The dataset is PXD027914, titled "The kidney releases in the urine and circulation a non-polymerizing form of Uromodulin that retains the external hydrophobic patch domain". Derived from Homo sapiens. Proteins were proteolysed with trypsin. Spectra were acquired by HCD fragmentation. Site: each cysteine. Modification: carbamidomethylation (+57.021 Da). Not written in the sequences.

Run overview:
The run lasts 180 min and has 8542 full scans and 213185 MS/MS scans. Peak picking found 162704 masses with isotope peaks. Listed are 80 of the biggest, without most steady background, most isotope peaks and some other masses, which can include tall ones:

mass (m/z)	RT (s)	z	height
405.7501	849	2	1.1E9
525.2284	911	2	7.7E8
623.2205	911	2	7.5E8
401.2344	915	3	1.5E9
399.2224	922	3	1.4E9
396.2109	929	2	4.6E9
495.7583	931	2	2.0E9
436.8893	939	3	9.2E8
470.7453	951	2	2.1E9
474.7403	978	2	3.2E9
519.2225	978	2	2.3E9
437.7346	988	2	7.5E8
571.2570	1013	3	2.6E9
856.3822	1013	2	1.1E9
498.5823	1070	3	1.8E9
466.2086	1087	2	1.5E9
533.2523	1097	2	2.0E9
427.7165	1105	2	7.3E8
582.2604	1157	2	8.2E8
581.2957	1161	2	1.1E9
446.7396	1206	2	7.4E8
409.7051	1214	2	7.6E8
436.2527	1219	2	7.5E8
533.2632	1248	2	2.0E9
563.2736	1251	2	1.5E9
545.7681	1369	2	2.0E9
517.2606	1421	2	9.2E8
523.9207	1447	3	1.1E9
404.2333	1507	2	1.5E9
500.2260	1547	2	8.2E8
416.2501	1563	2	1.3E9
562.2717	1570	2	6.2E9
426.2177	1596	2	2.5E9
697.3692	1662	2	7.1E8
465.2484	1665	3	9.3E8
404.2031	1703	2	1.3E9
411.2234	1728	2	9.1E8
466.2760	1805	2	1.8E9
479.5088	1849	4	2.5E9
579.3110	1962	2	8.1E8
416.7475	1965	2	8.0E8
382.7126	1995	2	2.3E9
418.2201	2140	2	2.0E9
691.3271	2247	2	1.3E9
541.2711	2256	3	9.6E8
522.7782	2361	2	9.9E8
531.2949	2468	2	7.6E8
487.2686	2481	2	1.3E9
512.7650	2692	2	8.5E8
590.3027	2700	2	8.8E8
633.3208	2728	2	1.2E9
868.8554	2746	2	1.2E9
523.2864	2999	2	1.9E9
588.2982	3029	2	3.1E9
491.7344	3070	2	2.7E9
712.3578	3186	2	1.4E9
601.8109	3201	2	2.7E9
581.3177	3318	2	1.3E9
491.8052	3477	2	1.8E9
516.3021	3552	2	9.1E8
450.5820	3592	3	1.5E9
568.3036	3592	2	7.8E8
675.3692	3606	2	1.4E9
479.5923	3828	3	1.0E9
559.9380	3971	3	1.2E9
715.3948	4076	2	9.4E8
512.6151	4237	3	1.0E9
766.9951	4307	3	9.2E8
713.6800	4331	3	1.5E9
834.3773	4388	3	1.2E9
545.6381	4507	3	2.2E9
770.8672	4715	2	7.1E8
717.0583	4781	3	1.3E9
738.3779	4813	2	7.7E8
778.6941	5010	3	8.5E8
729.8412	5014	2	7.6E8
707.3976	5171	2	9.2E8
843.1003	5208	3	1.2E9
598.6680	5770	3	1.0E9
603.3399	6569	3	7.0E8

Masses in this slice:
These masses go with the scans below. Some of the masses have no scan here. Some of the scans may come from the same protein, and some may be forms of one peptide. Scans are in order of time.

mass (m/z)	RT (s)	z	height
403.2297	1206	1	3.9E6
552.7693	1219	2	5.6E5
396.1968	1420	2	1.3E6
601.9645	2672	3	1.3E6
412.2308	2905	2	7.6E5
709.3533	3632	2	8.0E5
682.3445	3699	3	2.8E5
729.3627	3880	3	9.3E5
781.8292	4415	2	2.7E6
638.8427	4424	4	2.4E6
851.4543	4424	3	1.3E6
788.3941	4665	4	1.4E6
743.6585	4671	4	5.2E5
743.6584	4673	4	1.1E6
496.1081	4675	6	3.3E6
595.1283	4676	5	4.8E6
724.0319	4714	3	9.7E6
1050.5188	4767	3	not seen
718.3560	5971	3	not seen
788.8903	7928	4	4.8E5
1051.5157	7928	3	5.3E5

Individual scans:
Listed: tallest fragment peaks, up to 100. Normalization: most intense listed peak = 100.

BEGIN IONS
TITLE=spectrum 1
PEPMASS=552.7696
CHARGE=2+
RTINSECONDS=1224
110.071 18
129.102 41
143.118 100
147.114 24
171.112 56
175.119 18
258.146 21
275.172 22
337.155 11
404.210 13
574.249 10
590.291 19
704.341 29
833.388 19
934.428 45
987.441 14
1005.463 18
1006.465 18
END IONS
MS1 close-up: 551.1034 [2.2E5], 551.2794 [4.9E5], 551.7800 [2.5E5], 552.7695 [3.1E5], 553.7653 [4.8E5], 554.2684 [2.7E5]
Fragment annotation: y1 = 147.114; y2 = 275.172; y3 = 404.210; y4 = 590.291; y5 = 704.341; y6 = 833.388; y7 = 934.428; y8 = 1005.463; b2 = 171.112; y1-H2O = 129.102; y2-NH3 = 258.146; y8-H2O = 987.441; a2 = 143.118; y8 isotope = 1006.465
Leading candidate: VATENWEQK (secure)

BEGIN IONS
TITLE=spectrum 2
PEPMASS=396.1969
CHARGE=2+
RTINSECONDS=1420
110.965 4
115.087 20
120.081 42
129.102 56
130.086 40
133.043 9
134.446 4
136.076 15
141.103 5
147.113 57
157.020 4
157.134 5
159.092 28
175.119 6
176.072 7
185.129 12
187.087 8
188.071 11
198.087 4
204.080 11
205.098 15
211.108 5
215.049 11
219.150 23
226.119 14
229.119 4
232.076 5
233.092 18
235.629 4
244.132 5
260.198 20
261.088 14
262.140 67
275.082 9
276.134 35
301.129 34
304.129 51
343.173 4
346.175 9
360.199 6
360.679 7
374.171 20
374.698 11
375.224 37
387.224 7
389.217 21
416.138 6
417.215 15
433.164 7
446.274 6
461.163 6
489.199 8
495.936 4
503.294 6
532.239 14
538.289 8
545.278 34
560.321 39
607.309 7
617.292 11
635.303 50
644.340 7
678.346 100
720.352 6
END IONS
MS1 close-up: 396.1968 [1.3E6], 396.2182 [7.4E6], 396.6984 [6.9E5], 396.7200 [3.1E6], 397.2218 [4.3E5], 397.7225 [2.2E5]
Fragment annotation: y1 = 147.113; y2 = 260.198; y3 = 446.274; y4 = 503.294; y5 = 560.321; y6 = 720.352; y6++ = 360.679; b2 = 232.076; y1-H2O = 129.102; y1-NH3 = 130.086; a2 = 204.080; imm(C(cam)) = 133.043; imm(W) = 159.092
Leading candidate: ACGGWLK (secure)

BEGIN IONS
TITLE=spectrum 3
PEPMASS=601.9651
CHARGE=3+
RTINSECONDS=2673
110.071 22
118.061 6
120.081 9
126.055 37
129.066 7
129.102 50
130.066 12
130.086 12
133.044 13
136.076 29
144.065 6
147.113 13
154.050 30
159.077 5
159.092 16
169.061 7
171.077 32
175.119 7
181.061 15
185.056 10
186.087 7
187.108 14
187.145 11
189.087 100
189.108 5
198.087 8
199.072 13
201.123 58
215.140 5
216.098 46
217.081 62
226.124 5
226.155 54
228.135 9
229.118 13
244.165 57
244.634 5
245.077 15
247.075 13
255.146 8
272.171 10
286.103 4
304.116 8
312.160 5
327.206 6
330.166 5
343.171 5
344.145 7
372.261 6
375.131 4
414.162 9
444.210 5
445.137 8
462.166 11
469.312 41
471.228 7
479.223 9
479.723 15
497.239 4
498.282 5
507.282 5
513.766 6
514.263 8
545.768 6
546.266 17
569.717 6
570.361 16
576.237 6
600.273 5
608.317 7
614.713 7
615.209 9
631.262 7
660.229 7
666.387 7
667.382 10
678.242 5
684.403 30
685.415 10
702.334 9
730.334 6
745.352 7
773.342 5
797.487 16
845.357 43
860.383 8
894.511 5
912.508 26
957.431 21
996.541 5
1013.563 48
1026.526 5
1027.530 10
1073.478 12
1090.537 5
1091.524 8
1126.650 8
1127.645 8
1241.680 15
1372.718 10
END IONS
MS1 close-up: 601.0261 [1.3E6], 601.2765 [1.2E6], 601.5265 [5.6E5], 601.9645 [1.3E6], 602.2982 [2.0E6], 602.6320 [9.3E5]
Fragment annotation: y1 = 147.113; y2 = 244.165; y3 = 372.261; y4 = 469.312; y5 = 570.361; y6 = 684.403; y7 = 797.487; y8 = 912.508; y9 = 1013.563; y9++ = 507.282; y10 = 1126.650; y11 = 1241.680; y12 = 1372.718; b2 = 217.081; b3 = 304.116; b6 = 678.242; y1-H2O = 129.102; y1-NH3 = 130.086; y2-H2O = 226.155; y6-H2O = 666.387; y6-NH3 = 667.382; y8-H2O = 894.511; y9-NH3 = 996.541; y9-H2O++ = 498.282; b2-H2O = 199.072; b3-H2O = 286.103; b4-H2O = 414.162; b6-H2O = 660.229; a2 = 189.087; internal DIT = 330.166; internal QMD = 375.131; internal TDIN = 444.210; internal SQMD = 462.166; y10 isotope = 1127.645
Leading candidate: SESQMDITDINTPKPK (secure)

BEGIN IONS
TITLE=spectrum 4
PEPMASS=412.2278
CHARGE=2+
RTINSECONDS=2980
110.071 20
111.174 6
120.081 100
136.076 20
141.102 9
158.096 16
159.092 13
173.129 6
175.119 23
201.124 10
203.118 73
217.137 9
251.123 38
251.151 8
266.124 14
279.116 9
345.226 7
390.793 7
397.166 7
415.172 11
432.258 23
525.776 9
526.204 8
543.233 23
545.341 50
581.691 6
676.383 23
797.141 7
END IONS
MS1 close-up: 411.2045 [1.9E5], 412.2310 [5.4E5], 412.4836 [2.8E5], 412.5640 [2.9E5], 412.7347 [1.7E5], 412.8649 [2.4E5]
Fragment annotation: y1 = 175.119; y3 = 345.226; y4 = 432.258; y5 = 545.341; y6 = 676.383; b2 = 279.116; a2 = 251.123; internal IS-CO = 173.129; internal IS = 201.124; imm(F) = 120.081
Leading candidate: FMISVAR (secure)

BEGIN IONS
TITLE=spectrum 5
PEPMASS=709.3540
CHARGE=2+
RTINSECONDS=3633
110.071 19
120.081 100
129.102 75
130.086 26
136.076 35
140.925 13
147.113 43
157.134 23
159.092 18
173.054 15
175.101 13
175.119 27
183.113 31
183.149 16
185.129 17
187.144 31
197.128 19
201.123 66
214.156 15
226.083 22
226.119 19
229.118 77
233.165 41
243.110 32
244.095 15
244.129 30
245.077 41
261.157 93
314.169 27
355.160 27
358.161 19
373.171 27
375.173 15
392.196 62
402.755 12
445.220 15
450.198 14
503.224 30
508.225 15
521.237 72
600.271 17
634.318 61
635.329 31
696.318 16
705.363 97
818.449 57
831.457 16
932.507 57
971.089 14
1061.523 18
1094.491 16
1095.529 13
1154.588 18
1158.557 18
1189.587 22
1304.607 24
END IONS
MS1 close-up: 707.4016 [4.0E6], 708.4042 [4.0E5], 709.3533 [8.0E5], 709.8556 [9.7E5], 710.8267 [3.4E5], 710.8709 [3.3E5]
Fragment annotation: y1 = 147.113; y2 = 261.157; y3 = 392.196; y4 = 521.237; y5 = 634.318; y6 = 705.363; y7 = 818.449; y10 = 1189.587; y11 = 1304.607; b2 = 229.118; b3 = 358.161; b5 = 600.271; y1-H2O = 129.102; y1-NH3 = 130.086; y2-NH3 = 244.129; y3-NH3 = 375.173; y4-H2O = 503.224; b6-NH3 = 696.318; a2 = 201.123; internal LA-CO = 157.134; internal LA = 185.129; internal EN-H2O = 226.083; internal NQ = 243.110; internal EN = 244.095; internal DE = 245.077; internal ALE = 314.169
Leading candidate: IDENQLALEMNK (secure)

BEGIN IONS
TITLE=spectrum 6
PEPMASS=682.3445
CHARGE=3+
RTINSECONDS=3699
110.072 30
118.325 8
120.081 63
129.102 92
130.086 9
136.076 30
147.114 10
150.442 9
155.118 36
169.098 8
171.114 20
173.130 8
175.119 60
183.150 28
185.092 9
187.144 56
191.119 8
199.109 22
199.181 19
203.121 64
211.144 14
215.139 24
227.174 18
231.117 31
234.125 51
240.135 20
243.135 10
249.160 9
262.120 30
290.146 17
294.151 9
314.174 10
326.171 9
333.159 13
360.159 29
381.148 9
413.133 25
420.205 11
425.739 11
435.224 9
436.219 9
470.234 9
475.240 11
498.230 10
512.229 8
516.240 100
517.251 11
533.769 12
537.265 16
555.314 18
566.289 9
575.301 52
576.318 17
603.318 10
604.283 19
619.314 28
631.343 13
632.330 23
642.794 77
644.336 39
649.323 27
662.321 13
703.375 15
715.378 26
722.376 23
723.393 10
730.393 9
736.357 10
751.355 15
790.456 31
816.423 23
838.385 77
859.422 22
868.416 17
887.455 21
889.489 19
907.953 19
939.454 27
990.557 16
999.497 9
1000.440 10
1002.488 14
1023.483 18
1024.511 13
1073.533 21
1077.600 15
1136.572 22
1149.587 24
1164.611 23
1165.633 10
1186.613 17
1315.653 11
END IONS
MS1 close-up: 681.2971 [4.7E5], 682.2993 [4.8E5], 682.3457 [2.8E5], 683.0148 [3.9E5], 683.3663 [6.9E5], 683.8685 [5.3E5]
Fragment annotation: y1 = 175.119; y2 = 290.146; y4 = 516.240; y5 = 644.336; y6 = 715.378; y7 = 816.423; y8 = 887.455; y9 = 1002.488; y10 = 1073.533; y10++ = 537.265; y11 = 1186.613; y12 = 1315.653; y13++ = 722.376; y16++ = 907.953; b2 = 231.117; b3 = 360.159; b7 = 859.422; y4-H2O = 498.230; y8-H2O++ = 435.224; y12-H2O++ = 649.323; a2 = 203.121; internal EIA = 314.174
Leading candidate: VMELEKEIAN(+0.98)ATAKPEDR (secure)

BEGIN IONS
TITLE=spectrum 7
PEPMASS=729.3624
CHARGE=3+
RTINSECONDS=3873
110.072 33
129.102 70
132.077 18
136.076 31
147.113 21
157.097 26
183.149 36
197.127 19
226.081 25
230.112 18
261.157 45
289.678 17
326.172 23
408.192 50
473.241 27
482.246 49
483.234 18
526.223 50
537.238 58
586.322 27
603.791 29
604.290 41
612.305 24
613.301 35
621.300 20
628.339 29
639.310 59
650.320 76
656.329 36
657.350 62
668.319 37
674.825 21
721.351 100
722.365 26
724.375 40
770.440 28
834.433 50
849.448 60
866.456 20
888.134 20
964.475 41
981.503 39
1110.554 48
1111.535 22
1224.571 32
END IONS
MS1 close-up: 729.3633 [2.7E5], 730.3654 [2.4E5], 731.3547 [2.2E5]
Fragment annotation: y1 = 147.113; y2 = 261.157; y3 = 408.192; y4 = 537.238; y5 = 650.320; y6 = 721.351; y7 = 834.433; b5 = 656.329; b7 = 866.456; b8 = 981.503; b9 = 1110.554; b10 = 1224.571; y1-H2O = 129.102; y5-CH4SO = 586.322; y7-CH4SO = 770.440; y8-NH3++ = 473.241; b4-NH3 = 526.223; b5-NH3 = 639.310; b7-NH3 = 849.448; b8-NH3 = 964.475; b8-H2O++ = 482.246; b10-H2O++ = 603.791; b10-NH3++ = 604.290; b11-NH3++ = 668.319; b12-H2O++ = 724.375; a2 = 230.112; a5 = 628.339; internal PID = 326.172
Leading candidate: QEERLPIDENQLALEM(+15.99)NK (secure)

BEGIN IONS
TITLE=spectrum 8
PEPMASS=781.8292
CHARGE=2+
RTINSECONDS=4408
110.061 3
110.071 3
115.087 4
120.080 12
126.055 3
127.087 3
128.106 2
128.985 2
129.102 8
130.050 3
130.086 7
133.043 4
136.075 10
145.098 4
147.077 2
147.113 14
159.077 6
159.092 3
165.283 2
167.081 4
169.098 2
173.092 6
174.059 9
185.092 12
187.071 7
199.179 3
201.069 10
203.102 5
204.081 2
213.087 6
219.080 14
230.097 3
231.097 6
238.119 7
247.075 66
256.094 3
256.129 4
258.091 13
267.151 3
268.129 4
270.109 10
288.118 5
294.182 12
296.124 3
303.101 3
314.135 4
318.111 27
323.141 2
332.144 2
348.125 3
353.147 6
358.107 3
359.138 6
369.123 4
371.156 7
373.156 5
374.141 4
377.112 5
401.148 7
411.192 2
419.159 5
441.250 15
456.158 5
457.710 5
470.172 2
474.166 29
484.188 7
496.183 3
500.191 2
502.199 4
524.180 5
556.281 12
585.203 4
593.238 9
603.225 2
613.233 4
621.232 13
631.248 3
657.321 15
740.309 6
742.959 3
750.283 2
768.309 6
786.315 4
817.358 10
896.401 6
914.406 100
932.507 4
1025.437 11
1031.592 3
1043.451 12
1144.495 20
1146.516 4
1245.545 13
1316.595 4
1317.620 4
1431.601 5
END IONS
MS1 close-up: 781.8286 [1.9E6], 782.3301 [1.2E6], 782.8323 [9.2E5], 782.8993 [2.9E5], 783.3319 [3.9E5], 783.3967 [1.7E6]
Fragment annotation: y1 = 147.113; y2 = 294.182; y3 = 441.250; y4 = 556.281; y5 = 657.321; y6 = 817.358; y7 = 914.406; y7++ = 457.710; y8 = 1043.451; y9 = 1144.495; y10 = 1245.545; y11 = 1316.595; y12 = 1431.601; b2 = 247.075; b3 = 318.111; b4 = 419.159; y1-H2O = 129.102; y1-NH3 = 130.086; y7-H2O = 896.401; y8-H2O = 1025.437; b4-H2O = 401.148; b5-H2O = 502.199; b6-H2O = 631.248; a2 = 219.080; internal AT-CO = 145.098; internal DA-CO = 159.077; internal AT = 173.092; internal TT-H2O = 185.092; internal DA = 187.071; internal TT = 203.102; internal TE-H2O = 213.087; internal PC-CO = 230.097; internal TE = 231.097; internal PC = 258.091; internal DAT-H2O = 270.109; internal DAT = 288.118; internal TTE-H2O = 314.135; internal TTE = 332.144; internal PCT = 359.138; internal CTD = 377.112; internal PCTD = 474.166; internal CTDF = 524.180; internal PCTDF = 621.232; imm(F) = 120.080; imm(C(cam)) = 133.043
Leading candidate: MDATTEPCTDFFK (secure)

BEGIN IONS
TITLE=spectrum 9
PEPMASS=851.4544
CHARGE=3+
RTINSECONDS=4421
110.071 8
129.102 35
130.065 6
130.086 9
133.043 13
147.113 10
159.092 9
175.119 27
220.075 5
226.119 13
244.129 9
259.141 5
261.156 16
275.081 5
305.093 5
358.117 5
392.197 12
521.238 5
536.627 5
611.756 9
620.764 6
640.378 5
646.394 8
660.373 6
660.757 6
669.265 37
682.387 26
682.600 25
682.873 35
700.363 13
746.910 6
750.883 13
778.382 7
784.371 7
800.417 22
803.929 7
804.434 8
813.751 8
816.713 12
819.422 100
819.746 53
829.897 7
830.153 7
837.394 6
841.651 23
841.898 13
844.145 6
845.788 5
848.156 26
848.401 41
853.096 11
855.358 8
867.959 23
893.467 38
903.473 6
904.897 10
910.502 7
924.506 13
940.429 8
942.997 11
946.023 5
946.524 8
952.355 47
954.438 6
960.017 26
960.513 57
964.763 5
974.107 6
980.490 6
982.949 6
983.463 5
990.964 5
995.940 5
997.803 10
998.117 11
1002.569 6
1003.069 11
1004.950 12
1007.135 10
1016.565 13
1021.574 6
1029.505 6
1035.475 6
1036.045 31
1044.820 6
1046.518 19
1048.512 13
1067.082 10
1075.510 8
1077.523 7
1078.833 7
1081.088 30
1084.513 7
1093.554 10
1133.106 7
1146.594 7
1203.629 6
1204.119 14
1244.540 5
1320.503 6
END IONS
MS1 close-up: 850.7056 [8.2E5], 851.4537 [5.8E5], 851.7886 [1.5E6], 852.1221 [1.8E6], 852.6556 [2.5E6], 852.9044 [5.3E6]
Against scan 5, the neutral mass is about 1134.65 Da heavier. Recurring here: scan 5's y1, y2, y3 and y4.
Fragment annotation: y1 = 147.113; y2 = 261.156; y3 = 392.197; y4 = 521.238; b5 = 640.378; b11++ = 682.387; b12++ = 746.910; b13++ = 803.929; b14++ = 867.959; b15++ = 924.506; b16++ = 960.017; b17++ = 1016.565; b18++ = 1081.088; b19++ = 1146.594; b20++ = 1203.629; y1-H2O = 129.102; y1-NH3 = 130.086; y2-NH3 = 244.129; b8-NH3 = 1021.574; parent-NH3+++ = 845.788; b13++ isotope = 804.434; b16++ isotope = 960.513
Leading candidate: LIRQEERLPIDENQLALEMNK (secure)

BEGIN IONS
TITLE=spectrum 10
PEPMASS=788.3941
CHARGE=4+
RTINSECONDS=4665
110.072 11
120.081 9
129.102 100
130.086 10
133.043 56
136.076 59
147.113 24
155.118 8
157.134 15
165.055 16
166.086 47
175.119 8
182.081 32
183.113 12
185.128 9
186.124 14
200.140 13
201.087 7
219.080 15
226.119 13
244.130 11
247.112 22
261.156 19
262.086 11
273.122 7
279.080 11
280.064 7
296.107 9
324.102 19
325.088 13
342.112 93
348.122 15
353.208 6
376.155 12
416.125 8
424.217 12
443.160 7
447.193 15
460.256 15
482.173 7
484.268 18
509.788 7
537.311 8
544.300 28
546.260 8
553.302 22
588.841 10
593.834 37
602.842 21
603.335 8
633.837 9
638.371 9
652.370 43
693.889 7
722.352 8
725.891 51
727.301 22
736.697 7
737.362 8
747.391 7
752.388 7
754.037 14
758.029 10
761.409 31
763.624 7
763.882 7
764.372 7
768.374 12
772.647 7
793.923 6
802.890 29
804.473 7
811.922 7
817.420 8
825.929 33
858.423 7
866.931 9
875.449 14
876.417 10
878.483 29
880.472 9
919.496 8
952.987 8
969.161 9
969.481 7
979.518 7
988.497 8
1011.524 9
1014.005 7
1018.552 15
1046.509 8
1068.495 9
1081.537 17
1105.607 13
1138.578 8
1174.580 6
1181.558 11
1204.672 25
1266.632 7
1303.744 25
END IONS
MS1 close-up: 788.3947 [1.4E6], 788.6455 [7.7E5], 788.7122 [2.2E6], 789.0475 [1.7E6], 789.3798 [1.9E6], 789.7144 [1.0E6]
Fragment annotation: y1 = 147.113; y2 = 261.156; y3 = 424.217; y4 = 537.311; y7 = 878.483; y13++ = 802.890; y14++ = 866.931; y16++ = 952.987; y19++ = 1081.537; y22++ = 1266.632; b2 = 247.112; b3 = 376.155; b8 = 988.497; b10 = 1174.580; b20+++ = 758.029; y1-H2O = 129.102; y1-NH3 = 130.086; y2-NH3 = 244.130; y14-NH3++ = 858.423; b2-CH4SO = 183.113; imm(Y) = 136.076
Leading candidate: VM(+15.99)ELEKEIAN(+0.98)ATAKPEDRNDPMLLYNK via the M+1 peak (probable)

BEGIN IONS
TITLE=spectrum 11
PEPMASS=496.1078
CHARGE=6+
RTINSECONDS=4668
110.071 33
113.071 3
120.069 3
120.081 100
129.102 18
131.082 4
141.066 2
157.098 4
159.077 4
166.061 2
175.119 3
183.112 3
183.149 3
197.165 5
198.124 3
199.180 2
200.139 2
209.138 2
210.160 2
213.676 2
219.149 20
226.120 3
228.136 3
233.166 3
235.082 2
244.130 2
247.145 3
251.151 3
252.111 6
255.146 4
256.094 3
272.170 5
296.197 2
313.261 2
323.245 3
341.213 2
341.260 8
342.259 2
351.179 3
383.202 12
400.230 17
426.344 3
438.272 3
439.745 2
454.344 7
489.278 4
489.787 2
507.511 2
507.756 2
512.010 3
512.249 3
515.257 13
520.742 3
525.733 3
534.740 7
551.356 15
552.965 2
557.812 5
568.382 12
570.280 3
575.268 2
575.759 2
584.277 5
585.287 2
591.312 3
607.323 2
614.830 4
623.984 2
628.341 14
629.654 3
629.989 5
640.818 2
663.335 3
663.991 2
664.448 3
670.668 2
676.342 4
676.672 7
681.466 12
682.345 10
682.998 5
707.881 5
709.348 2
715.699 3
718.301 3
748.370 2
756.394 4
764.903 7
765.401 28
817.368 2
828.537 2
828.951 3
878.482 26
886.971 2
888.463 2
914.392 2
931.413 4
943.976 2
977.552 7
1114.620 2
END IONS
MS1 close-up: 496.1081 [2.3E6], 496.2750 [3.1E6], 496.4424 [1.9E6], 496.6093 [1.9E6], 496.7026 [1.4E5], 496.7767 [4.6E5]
Fragment annotation: y1 = 175.119; y2 = 272.170; y3 = 400.230; y4 = 515.257; y5 = 628.341; y6 = 765.401; y6++ = 383.202; y7 = 878.482; y7++ = 439.745; y8 = 977.552; y8++ = 489.278; y9 = 1114.620; y9++ = 557.812; y10++ = 614.830; y12++ = 707.881; y13++ = 764.903; y14++ = 828.951; y14+++ = 552.965; y15+++ = 591.312; y16++ = 943.976; y16+++ = 629.654; y17+++ = 663.335; y18+++ = 682.345; b4 = 454.344; b5 = 568.382; b6 = 681.466; b7 = 828.537; y2-NH3 = 255.146; y6-NH3 = 748.370; y13-NH3++ = 756.394; b2-H2O = 210.160; b3-H2O = 323.245; b5-NH3 = 551.356; a3 = 313.261; a4 = 426.344; internal VG-CO = 129.102; internal GT-CO = 131.082; internal GT-H2O = 141.066; internal VG = 157.098; internal GT = 159.077; internal QP-CO = 198.124; internal IN-CO = 200.139; internal FV-CO = 219.149; internal QP = 226.120; internal IN = 228.136; internal DK = 244.130; internal FV = 247.145; internal IH = 251.151; internal NH = 252.111; internal VNH = 351.179; imm(H) = 110.071; imm(F) = 120.081; y16+++ isotope = 629.989
Leading candidate: KVLINLFVGTDDKNSVNHVIHIDQPR (secure)

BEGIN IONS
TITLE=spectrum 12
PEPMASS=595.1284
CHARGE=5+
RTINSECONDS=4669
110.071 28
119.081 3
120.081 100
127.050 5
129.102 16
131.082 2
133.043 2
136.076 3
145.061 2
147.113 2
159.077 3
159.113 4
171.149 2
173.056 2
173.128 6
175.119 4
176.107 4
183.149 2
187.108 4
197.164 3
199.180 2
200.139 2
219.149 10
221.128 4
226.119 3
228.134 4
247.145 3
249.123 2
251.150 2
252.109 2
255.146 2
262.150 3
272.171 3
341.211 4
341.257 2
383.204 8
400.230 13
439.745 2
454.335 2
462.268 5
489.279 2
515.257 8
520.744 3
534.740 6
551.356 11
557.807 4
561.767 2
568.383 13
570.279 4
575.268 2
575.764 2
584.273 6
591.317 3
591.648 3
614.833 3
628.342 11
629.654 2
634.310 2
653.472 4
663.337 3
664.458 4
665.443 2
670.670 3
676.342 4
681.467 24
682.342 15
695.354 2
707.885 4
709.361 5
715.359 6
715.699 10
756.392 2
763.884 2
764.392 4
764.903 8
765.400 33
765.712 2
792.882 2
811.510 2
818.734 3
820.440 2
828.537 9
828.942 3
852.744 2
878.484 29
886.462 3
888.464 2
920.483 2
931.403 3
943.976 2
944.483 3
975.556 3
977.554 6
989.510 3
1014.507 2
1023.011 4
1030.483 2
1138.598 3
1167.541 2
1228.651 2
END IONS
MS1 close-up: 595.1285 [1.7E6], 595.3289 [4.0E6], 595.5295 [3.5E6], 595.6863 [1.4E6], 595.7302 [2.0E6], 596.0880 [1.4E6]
The same neutral mass as scan 11, in a different charge state and at about the same time. The peaks in common include scan 11's y12++, y13++, y14++, y15+++, y16++, y16+++, y17+++ and y18+++.
Fragment annotation: y1 = 175.119; y2 = 272.171; y3 = 400.230; y4 = 515.257; y5 = 628.342; y6 = 765.400; y6++ = 383.204; y7 = 878.484; y7++ = 439.745; y8 = 977.554; y8++ = 489.279; y9++ = 557.807; y10 = 1228.651; y10++ = 614.833; y12++ = 707.885; y13++ = 764.903; y14++ = 828.942; y15++ = 886.462; y15+++ = 591.317; y16++ = 943.976; y16+++ = 629.654; y17+++ = 663.337; y18++ = 1023.011; y18+++ = 682.342; y19+++ = 715.359; y20+++ = 764.392; b3 = 341.257; b4 = 454.335; b5 = 568.383; b6 = 681.467; b7 = 828.537; y2-NH3 = 255.146; y13-NH3++ = 756.392; y14-NH3++ = 820.440; y18-NH3++ = 1014.507; b5-NH3 = 551.356; b7-NH3 = 811.510; a6 = 653.472; internal GT-CO = 131.082; internal GT = 159.077; internal SV-CO = 159.113; internal SV = 187.108; internal IN-CO = 200.139; internal FV-CO = 219.149; internal QP = 226.119; internal IN = 228.134; internal FV = 247.145; internal IH = 251.150; internal NH = 252.109; imm(H) = 110.071; imm(F) = 120.081; y15+++ isotope = 591.648; y19+++ isotope = 715.699; y16++ isotope = 944.483
Leading candidate: KVLINLFVGTDDKNSVNHVIHIDQPR (secure)

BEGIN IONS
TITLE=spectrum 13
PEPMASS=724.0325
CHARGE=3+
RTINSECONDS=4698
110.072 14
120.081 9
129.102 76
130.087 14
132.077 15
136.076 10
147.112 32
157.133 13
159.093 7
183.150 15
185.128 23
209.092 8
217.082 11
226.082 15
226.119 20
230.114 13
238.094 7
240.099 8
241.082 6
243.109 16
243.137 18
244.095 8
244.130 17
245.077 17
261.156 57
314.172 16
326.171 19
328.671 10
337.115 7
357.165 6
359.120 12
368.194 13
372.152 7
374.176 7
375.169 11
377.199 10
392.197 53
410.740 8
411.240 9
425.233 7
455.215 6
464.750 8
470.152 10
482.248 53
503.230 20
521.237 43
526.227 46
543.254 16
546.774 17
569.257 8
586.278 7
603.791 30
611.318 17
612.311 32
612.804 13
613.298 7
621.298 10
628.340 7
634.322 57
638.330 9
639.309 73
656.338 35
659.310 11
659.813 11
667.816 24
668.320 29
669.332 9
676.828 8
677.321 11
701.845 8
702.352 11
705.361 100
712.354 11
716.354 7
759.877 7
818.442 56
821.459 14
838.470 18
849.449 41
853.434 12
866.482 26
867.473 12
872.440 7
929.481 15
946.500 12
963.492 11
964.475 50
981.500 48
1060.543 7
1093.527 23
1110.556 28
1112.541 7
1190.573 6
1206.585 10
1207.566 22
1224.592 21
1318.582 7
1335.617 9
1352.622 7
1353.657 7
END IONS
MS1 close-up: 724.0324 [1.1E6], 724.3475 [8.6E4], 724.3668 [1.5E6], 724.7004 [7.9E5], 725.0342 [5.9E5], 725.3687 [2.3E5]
Relative to scan 7, this peptide measures about 15.99 Da lighter. Recurring here: scan 7's b5, b8, b9, b10, y1 and y2. Shifted by that mass: that scan's y3 to 392.197, y4 to 521.237, y5 to 634.322, y6 to 705.361, y7 to 818.442.
Fragment annotation: y1 = 147.112; y2 = 261.156; y3 = 392.197; y4 = 521.237; y5 = 634.322; y6 = 705.361; y7 = 818.442; y8 = 946.500; y9 = 1060.543; b4 = 543.254; b5 = 656.338; b5++ = 328.671; b6++ = 377.199; b7 = 866.482; b8 = 981.500; b9 = 1110.556; b10 = 1224.592; b10++ = 612.804; b11 = 1352.622; b11++ = 676.828; y1-H2O = 129.102; y1-NH3 = 130.087; y2-NH3 = 244.130; y3-NH3 = 375.169; y4-H2O = 503.230; y8-NH3 = 929.481; y8-H2O++ = 464.750; b2-H2O = 240.099; b2-NH3 = 241.082; b4-NH3 = 526.227; b5-H2O = 638.330; b5-NH3 = 639.309; b6-H2O++ = 368.194; b7-NH3 = 849.449; b7-NH3++ = 425.233; b8-H2O = 963.492; b8-NH3 = 964.475; b8-H2O++ = 482.248; b9-NH3 = 1093.527; b9-H2O++ = 546.774; b10-H2O = 1206.585; b10-NH3 = 1207.566; b10-H2O++ = 603.791; b11-NH3 = 1335.617; b11-H2O++ = 667.816; b11-NH3++ = 668.320; b13-H2O++ = 759.877; a2 = 230.114; a5 = 628.340; internal LA-CO = 157.133; internal LA = 185.128; internal DE-CO = 217.082; internal EN-H2O = 226.082; internal NQ = 243.109; internal EN = 244.095; internal DE = 245.077; internal ALE = 314.172; internal PID = 326.171; internal DEN = 359.120; internal ENQ = 372.152; internal LEM = 374.176; internal PIDE = 455.215; internal PIDEN = 569.257
Leading candidate: QEERLPIDENQLALEMNK (secure)

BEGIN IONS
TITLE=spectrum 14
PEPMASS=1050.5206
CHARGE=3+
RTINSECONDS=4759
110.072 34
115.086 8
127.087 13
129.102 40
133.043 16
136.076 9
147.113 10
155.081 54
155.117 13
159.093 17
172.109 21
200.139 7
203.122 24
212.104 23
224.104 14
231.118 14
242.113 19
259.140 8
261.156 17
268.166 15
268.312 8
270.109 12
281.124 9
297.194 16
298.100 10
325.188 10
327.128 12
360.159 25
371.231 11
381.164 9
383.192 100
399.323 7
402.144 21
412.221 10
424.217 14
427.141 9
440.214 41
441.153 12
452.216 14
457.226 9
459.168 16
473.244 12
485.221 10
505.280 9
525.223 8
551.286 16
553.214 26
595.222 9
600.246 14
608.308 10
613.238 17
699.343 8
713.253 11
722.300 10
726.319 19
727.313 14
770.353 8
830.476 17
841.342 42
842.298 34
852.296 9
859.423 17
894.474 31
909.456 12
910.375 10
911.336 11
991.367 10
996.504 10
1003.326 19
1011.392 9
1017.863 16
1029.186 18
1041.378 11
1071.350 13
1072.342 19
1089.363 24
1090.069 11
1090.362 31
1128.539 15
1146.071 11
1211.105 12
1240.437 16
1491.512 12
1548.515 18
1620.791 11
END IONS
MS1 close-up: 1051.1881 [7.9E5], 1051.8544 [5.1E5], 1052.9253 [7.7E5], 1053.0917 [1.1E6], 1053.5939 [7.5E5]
Against scan 6, this peptide measures about 1104.53 Da heavier. Shared peaks include that scan's b2, b3 and b7. Moved by the same mass: scan 6's y4 to 1620.791 (y13 here).
Fragment annotation: y1 = 147.113; y2 = 261.156; y3 = 424.217; y7 = 894.474; y13 = 1620.791; y17++ = 996.504; y20++ = 1146.071; b2 = 231.118; b3 = 360.159; b4 = 473.244; b7 = 859.423; b20++ = 1128.539; y1-H2O = 129.102; y7-CH4SO = 830.476; a2 = 203.122; parent-CH4SO+++ = 1029.186; imm(Y) = 136.076
Leading candidate: VMELEKEIAN(+0.98)ATAKPEDRNDPM(+15.99)LLYNK (probable)

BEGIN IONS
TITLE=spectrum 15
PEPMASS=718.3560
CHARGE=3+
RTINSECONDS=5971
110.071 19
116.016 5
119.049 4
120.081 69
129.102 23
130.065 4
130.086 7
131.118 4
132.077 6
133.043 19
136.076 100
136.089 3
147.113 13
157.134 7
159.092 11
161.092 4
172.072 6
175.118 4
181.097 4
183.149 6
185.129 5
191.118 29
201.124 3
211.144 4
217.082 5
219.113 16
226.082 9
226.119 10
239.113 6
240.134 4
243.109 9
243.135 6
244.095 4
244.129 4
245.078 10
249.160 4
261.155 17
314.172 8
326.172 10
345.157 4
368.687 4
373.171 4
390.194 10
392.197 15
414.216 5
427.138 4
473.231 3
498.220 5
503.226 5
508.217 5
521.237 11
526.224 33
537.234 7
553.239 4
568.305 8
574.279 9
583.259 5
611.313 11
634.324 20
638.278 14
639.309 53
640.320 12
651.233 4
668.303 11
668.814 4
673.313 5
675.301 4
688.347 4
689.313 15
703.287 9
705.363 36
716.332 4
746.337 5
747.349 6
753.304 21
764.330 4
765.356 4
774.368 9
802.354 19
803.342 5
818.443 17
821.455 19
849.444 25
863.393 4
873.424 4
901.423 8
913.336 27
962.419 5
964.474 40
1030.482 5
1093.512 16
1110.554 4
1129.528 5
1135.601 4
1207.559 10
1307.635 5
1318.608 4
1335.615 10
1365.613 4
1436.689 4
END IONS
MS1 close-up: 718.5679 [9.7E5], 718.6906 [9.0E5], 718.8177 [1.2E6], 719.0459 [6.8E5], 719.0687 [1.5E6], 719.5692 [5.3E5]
Compared with scan 13, the neutral mass is about 17.03 Da lighter. Shared peaks include scan 13's y1, y2, y3, y4, y5, y6 and y7. Shifted by that mass, divided by the ion's charge: scan 13's b4 to 526.224, b5 to 639.309, b6++ to 368.687, b7 to 849.444, b8 to 964.474.
Fragment annotation: y1 = 147.113; y2 = 261.155; y3 = 392.197; y4 = 521.237; y5 = 634.324; y6 = 705.363; y7 = 818.443; b4 = 526.224; b5 = 639.309; b6++ = 368.687; b7 = 849.444; b8 = 964.474; b9 = 1093.512; b10 = 1207.559; b11 = 1335.615; b11++ = 668.303; y1-H2O = 129.102; y1-NH3 = 130.086; y2-NH3 = 244.129; y4-H2O = 503.226; b4-H2O = 508.217; b12-NH3++ = 716.332; a5 = 611.313; a7 = 821.455; internal ALE = 314.172; internal PID = 326.172
Leading candidate: (-17.03)-QEERLPIDENQLALEMNK (secure)
Looks chimeric with: FAGNYDLVYLHCEVYLCDTM(+15.99)NEK/4 at m/z 718.32, with b2 = 219.113; y4 = 537.234; b5 = 553.239; y5 = 638.278; y6 = 753.304; y7 = 913.336

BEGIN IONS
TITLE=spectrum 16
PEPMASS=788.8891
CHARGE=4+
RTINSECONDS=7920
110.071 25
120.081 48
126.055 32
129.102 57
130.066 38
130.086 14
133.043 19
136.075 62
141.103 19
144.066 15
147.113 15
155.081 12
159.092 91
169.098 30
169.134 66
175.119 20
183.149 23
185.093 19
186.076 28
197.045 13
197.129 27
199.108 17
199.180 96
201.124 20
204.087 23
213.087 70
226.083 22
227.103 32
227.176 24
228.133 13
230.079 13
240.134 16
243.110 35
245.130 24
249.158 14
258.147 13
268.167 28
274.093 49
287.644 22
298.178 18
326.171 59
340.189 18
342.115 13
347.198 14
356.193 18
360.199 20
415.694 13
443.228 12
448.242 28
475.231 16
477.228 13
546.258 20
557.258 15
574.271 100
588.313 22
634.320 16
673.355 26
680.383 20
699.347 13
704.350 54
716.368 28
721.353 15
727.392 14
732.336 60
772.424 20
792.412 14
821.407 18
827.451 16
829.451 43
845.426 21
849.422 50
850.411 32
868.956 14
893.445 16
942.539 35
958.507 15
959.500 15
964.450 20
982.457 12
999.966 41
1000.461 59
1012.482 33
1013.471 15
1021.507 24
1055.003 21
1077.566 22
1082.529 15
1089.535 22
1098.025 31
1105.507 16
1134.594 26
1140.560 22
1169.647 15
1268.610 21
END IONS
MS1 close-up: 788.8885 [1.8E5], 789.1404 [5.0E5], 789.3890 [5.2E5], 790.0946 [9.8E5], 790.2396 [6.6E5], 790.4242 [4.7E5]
Fragment annotation: y1 = 147.113; y3 = 347.198; y4 = 448.242; y5 = 634.320; y6 = 721.353; y8 = 849.422; y9 = 1012.482; y10 = 1140.560; y11 = 1268.610; y12++ = 699.347; y16++ = 964.450; y17++ = 999.966; y19++ = 1098.025; b2 = 227.176; b7 = 772.424; b8 = 958.507; y1-H2O = 129.102; y1-NH3 = 130.086; y2-H2O = 258.147; y2-NH3++ = 130.066; a2 = 199.180; internal PVA = 268.167; internal LPD = 326.171; internal PDIYG = 546.258; internal PDIYGW = 732.336; imm(Y) = 136.075; imm(W) = 159.092; y17++ isotope = 1000.461
Leading candidate: LLPDIYGWPVATENWEQKYGASWTAEK (secure)
Looks chimeric with: NQILNLTTDNANILLQIDNAR/3 at m/z 789.76, with y1 = 175.119; b2 = 243.110; b3 = 356.193; y3 = 360.199; y5 = 588.313; y6 = 716.368; y7 = 829.451; y8 = 942.539

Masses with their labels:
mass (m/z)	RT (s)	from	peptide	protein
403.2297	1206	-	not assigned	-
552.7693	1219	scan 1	VATENWEQK	MME
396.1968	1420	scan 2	ACGGWLK	MME (or a close relative)
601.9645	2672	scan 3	SESQMDITDINTPKPK	MME
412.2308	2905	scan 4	FMISVAR	MME
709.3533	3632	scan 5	IDENQLALEMNK	MME
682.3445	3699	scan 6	VMELEKEIAN(+0.98)ATAKPEDR	MME
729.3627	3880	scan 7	QEERLPIDENQLALEM(+15.99)NK	MME
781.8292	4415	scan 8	MDATTEPCTDFFK	MME
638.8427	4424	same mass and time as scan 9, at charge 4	LIRQEERLPIDENQLALEMNK	MME
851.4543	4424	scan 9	LIRQEERLPIDENQLALEMNK	MME
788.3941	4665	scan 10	VM(+15.99)ELEKEIAN(+0.98)ATAKPEDRNDPMLLYNK via the M+1 peak	MME
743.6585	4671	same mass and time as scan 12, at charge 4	KVLINLFVGTDDKNSVNHVIHIDQPR	MME
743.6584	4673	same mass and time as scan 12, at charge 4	KVLINLFVGTDDKNSVNHVIHIDQPR	MME
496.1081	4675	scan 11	KVLINLFVGTDDKNSVNHVIHIDQPR	MME
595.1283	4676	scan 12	KVLINLFVGTDDKNSVNHVIHIDQPR	MME
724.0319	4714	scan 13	QEERLPIDENQLALEMNK	MME
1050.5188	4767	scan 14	VMELEKEIAN(+0.98)ATAKPEDRNDPM(+15.99)LLYNK	MME
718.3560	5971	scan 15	(-17.03)-QEERLPIDENQLALEMNK	MME
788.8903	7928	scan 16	LLPDIYGWPVATENWEQKYGASWTAEK	MME
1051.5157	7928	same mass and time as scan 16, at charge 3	LLPDIYGWPVATENWEQKYGASWTAEK	MME

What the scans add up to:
- Scans 1, 2, 3, 4, 5, 6, 7, 8, 9, 10, 11, 12, 13, 14, 15 and 16: 12 peptides of Neprilysin (MME, P08473). These scans cover residues 4-19, 73-85, 87-93, 160-186, 198-223 and 248-302 of its 750 residues. 1 of the peptides could also come from a close relative.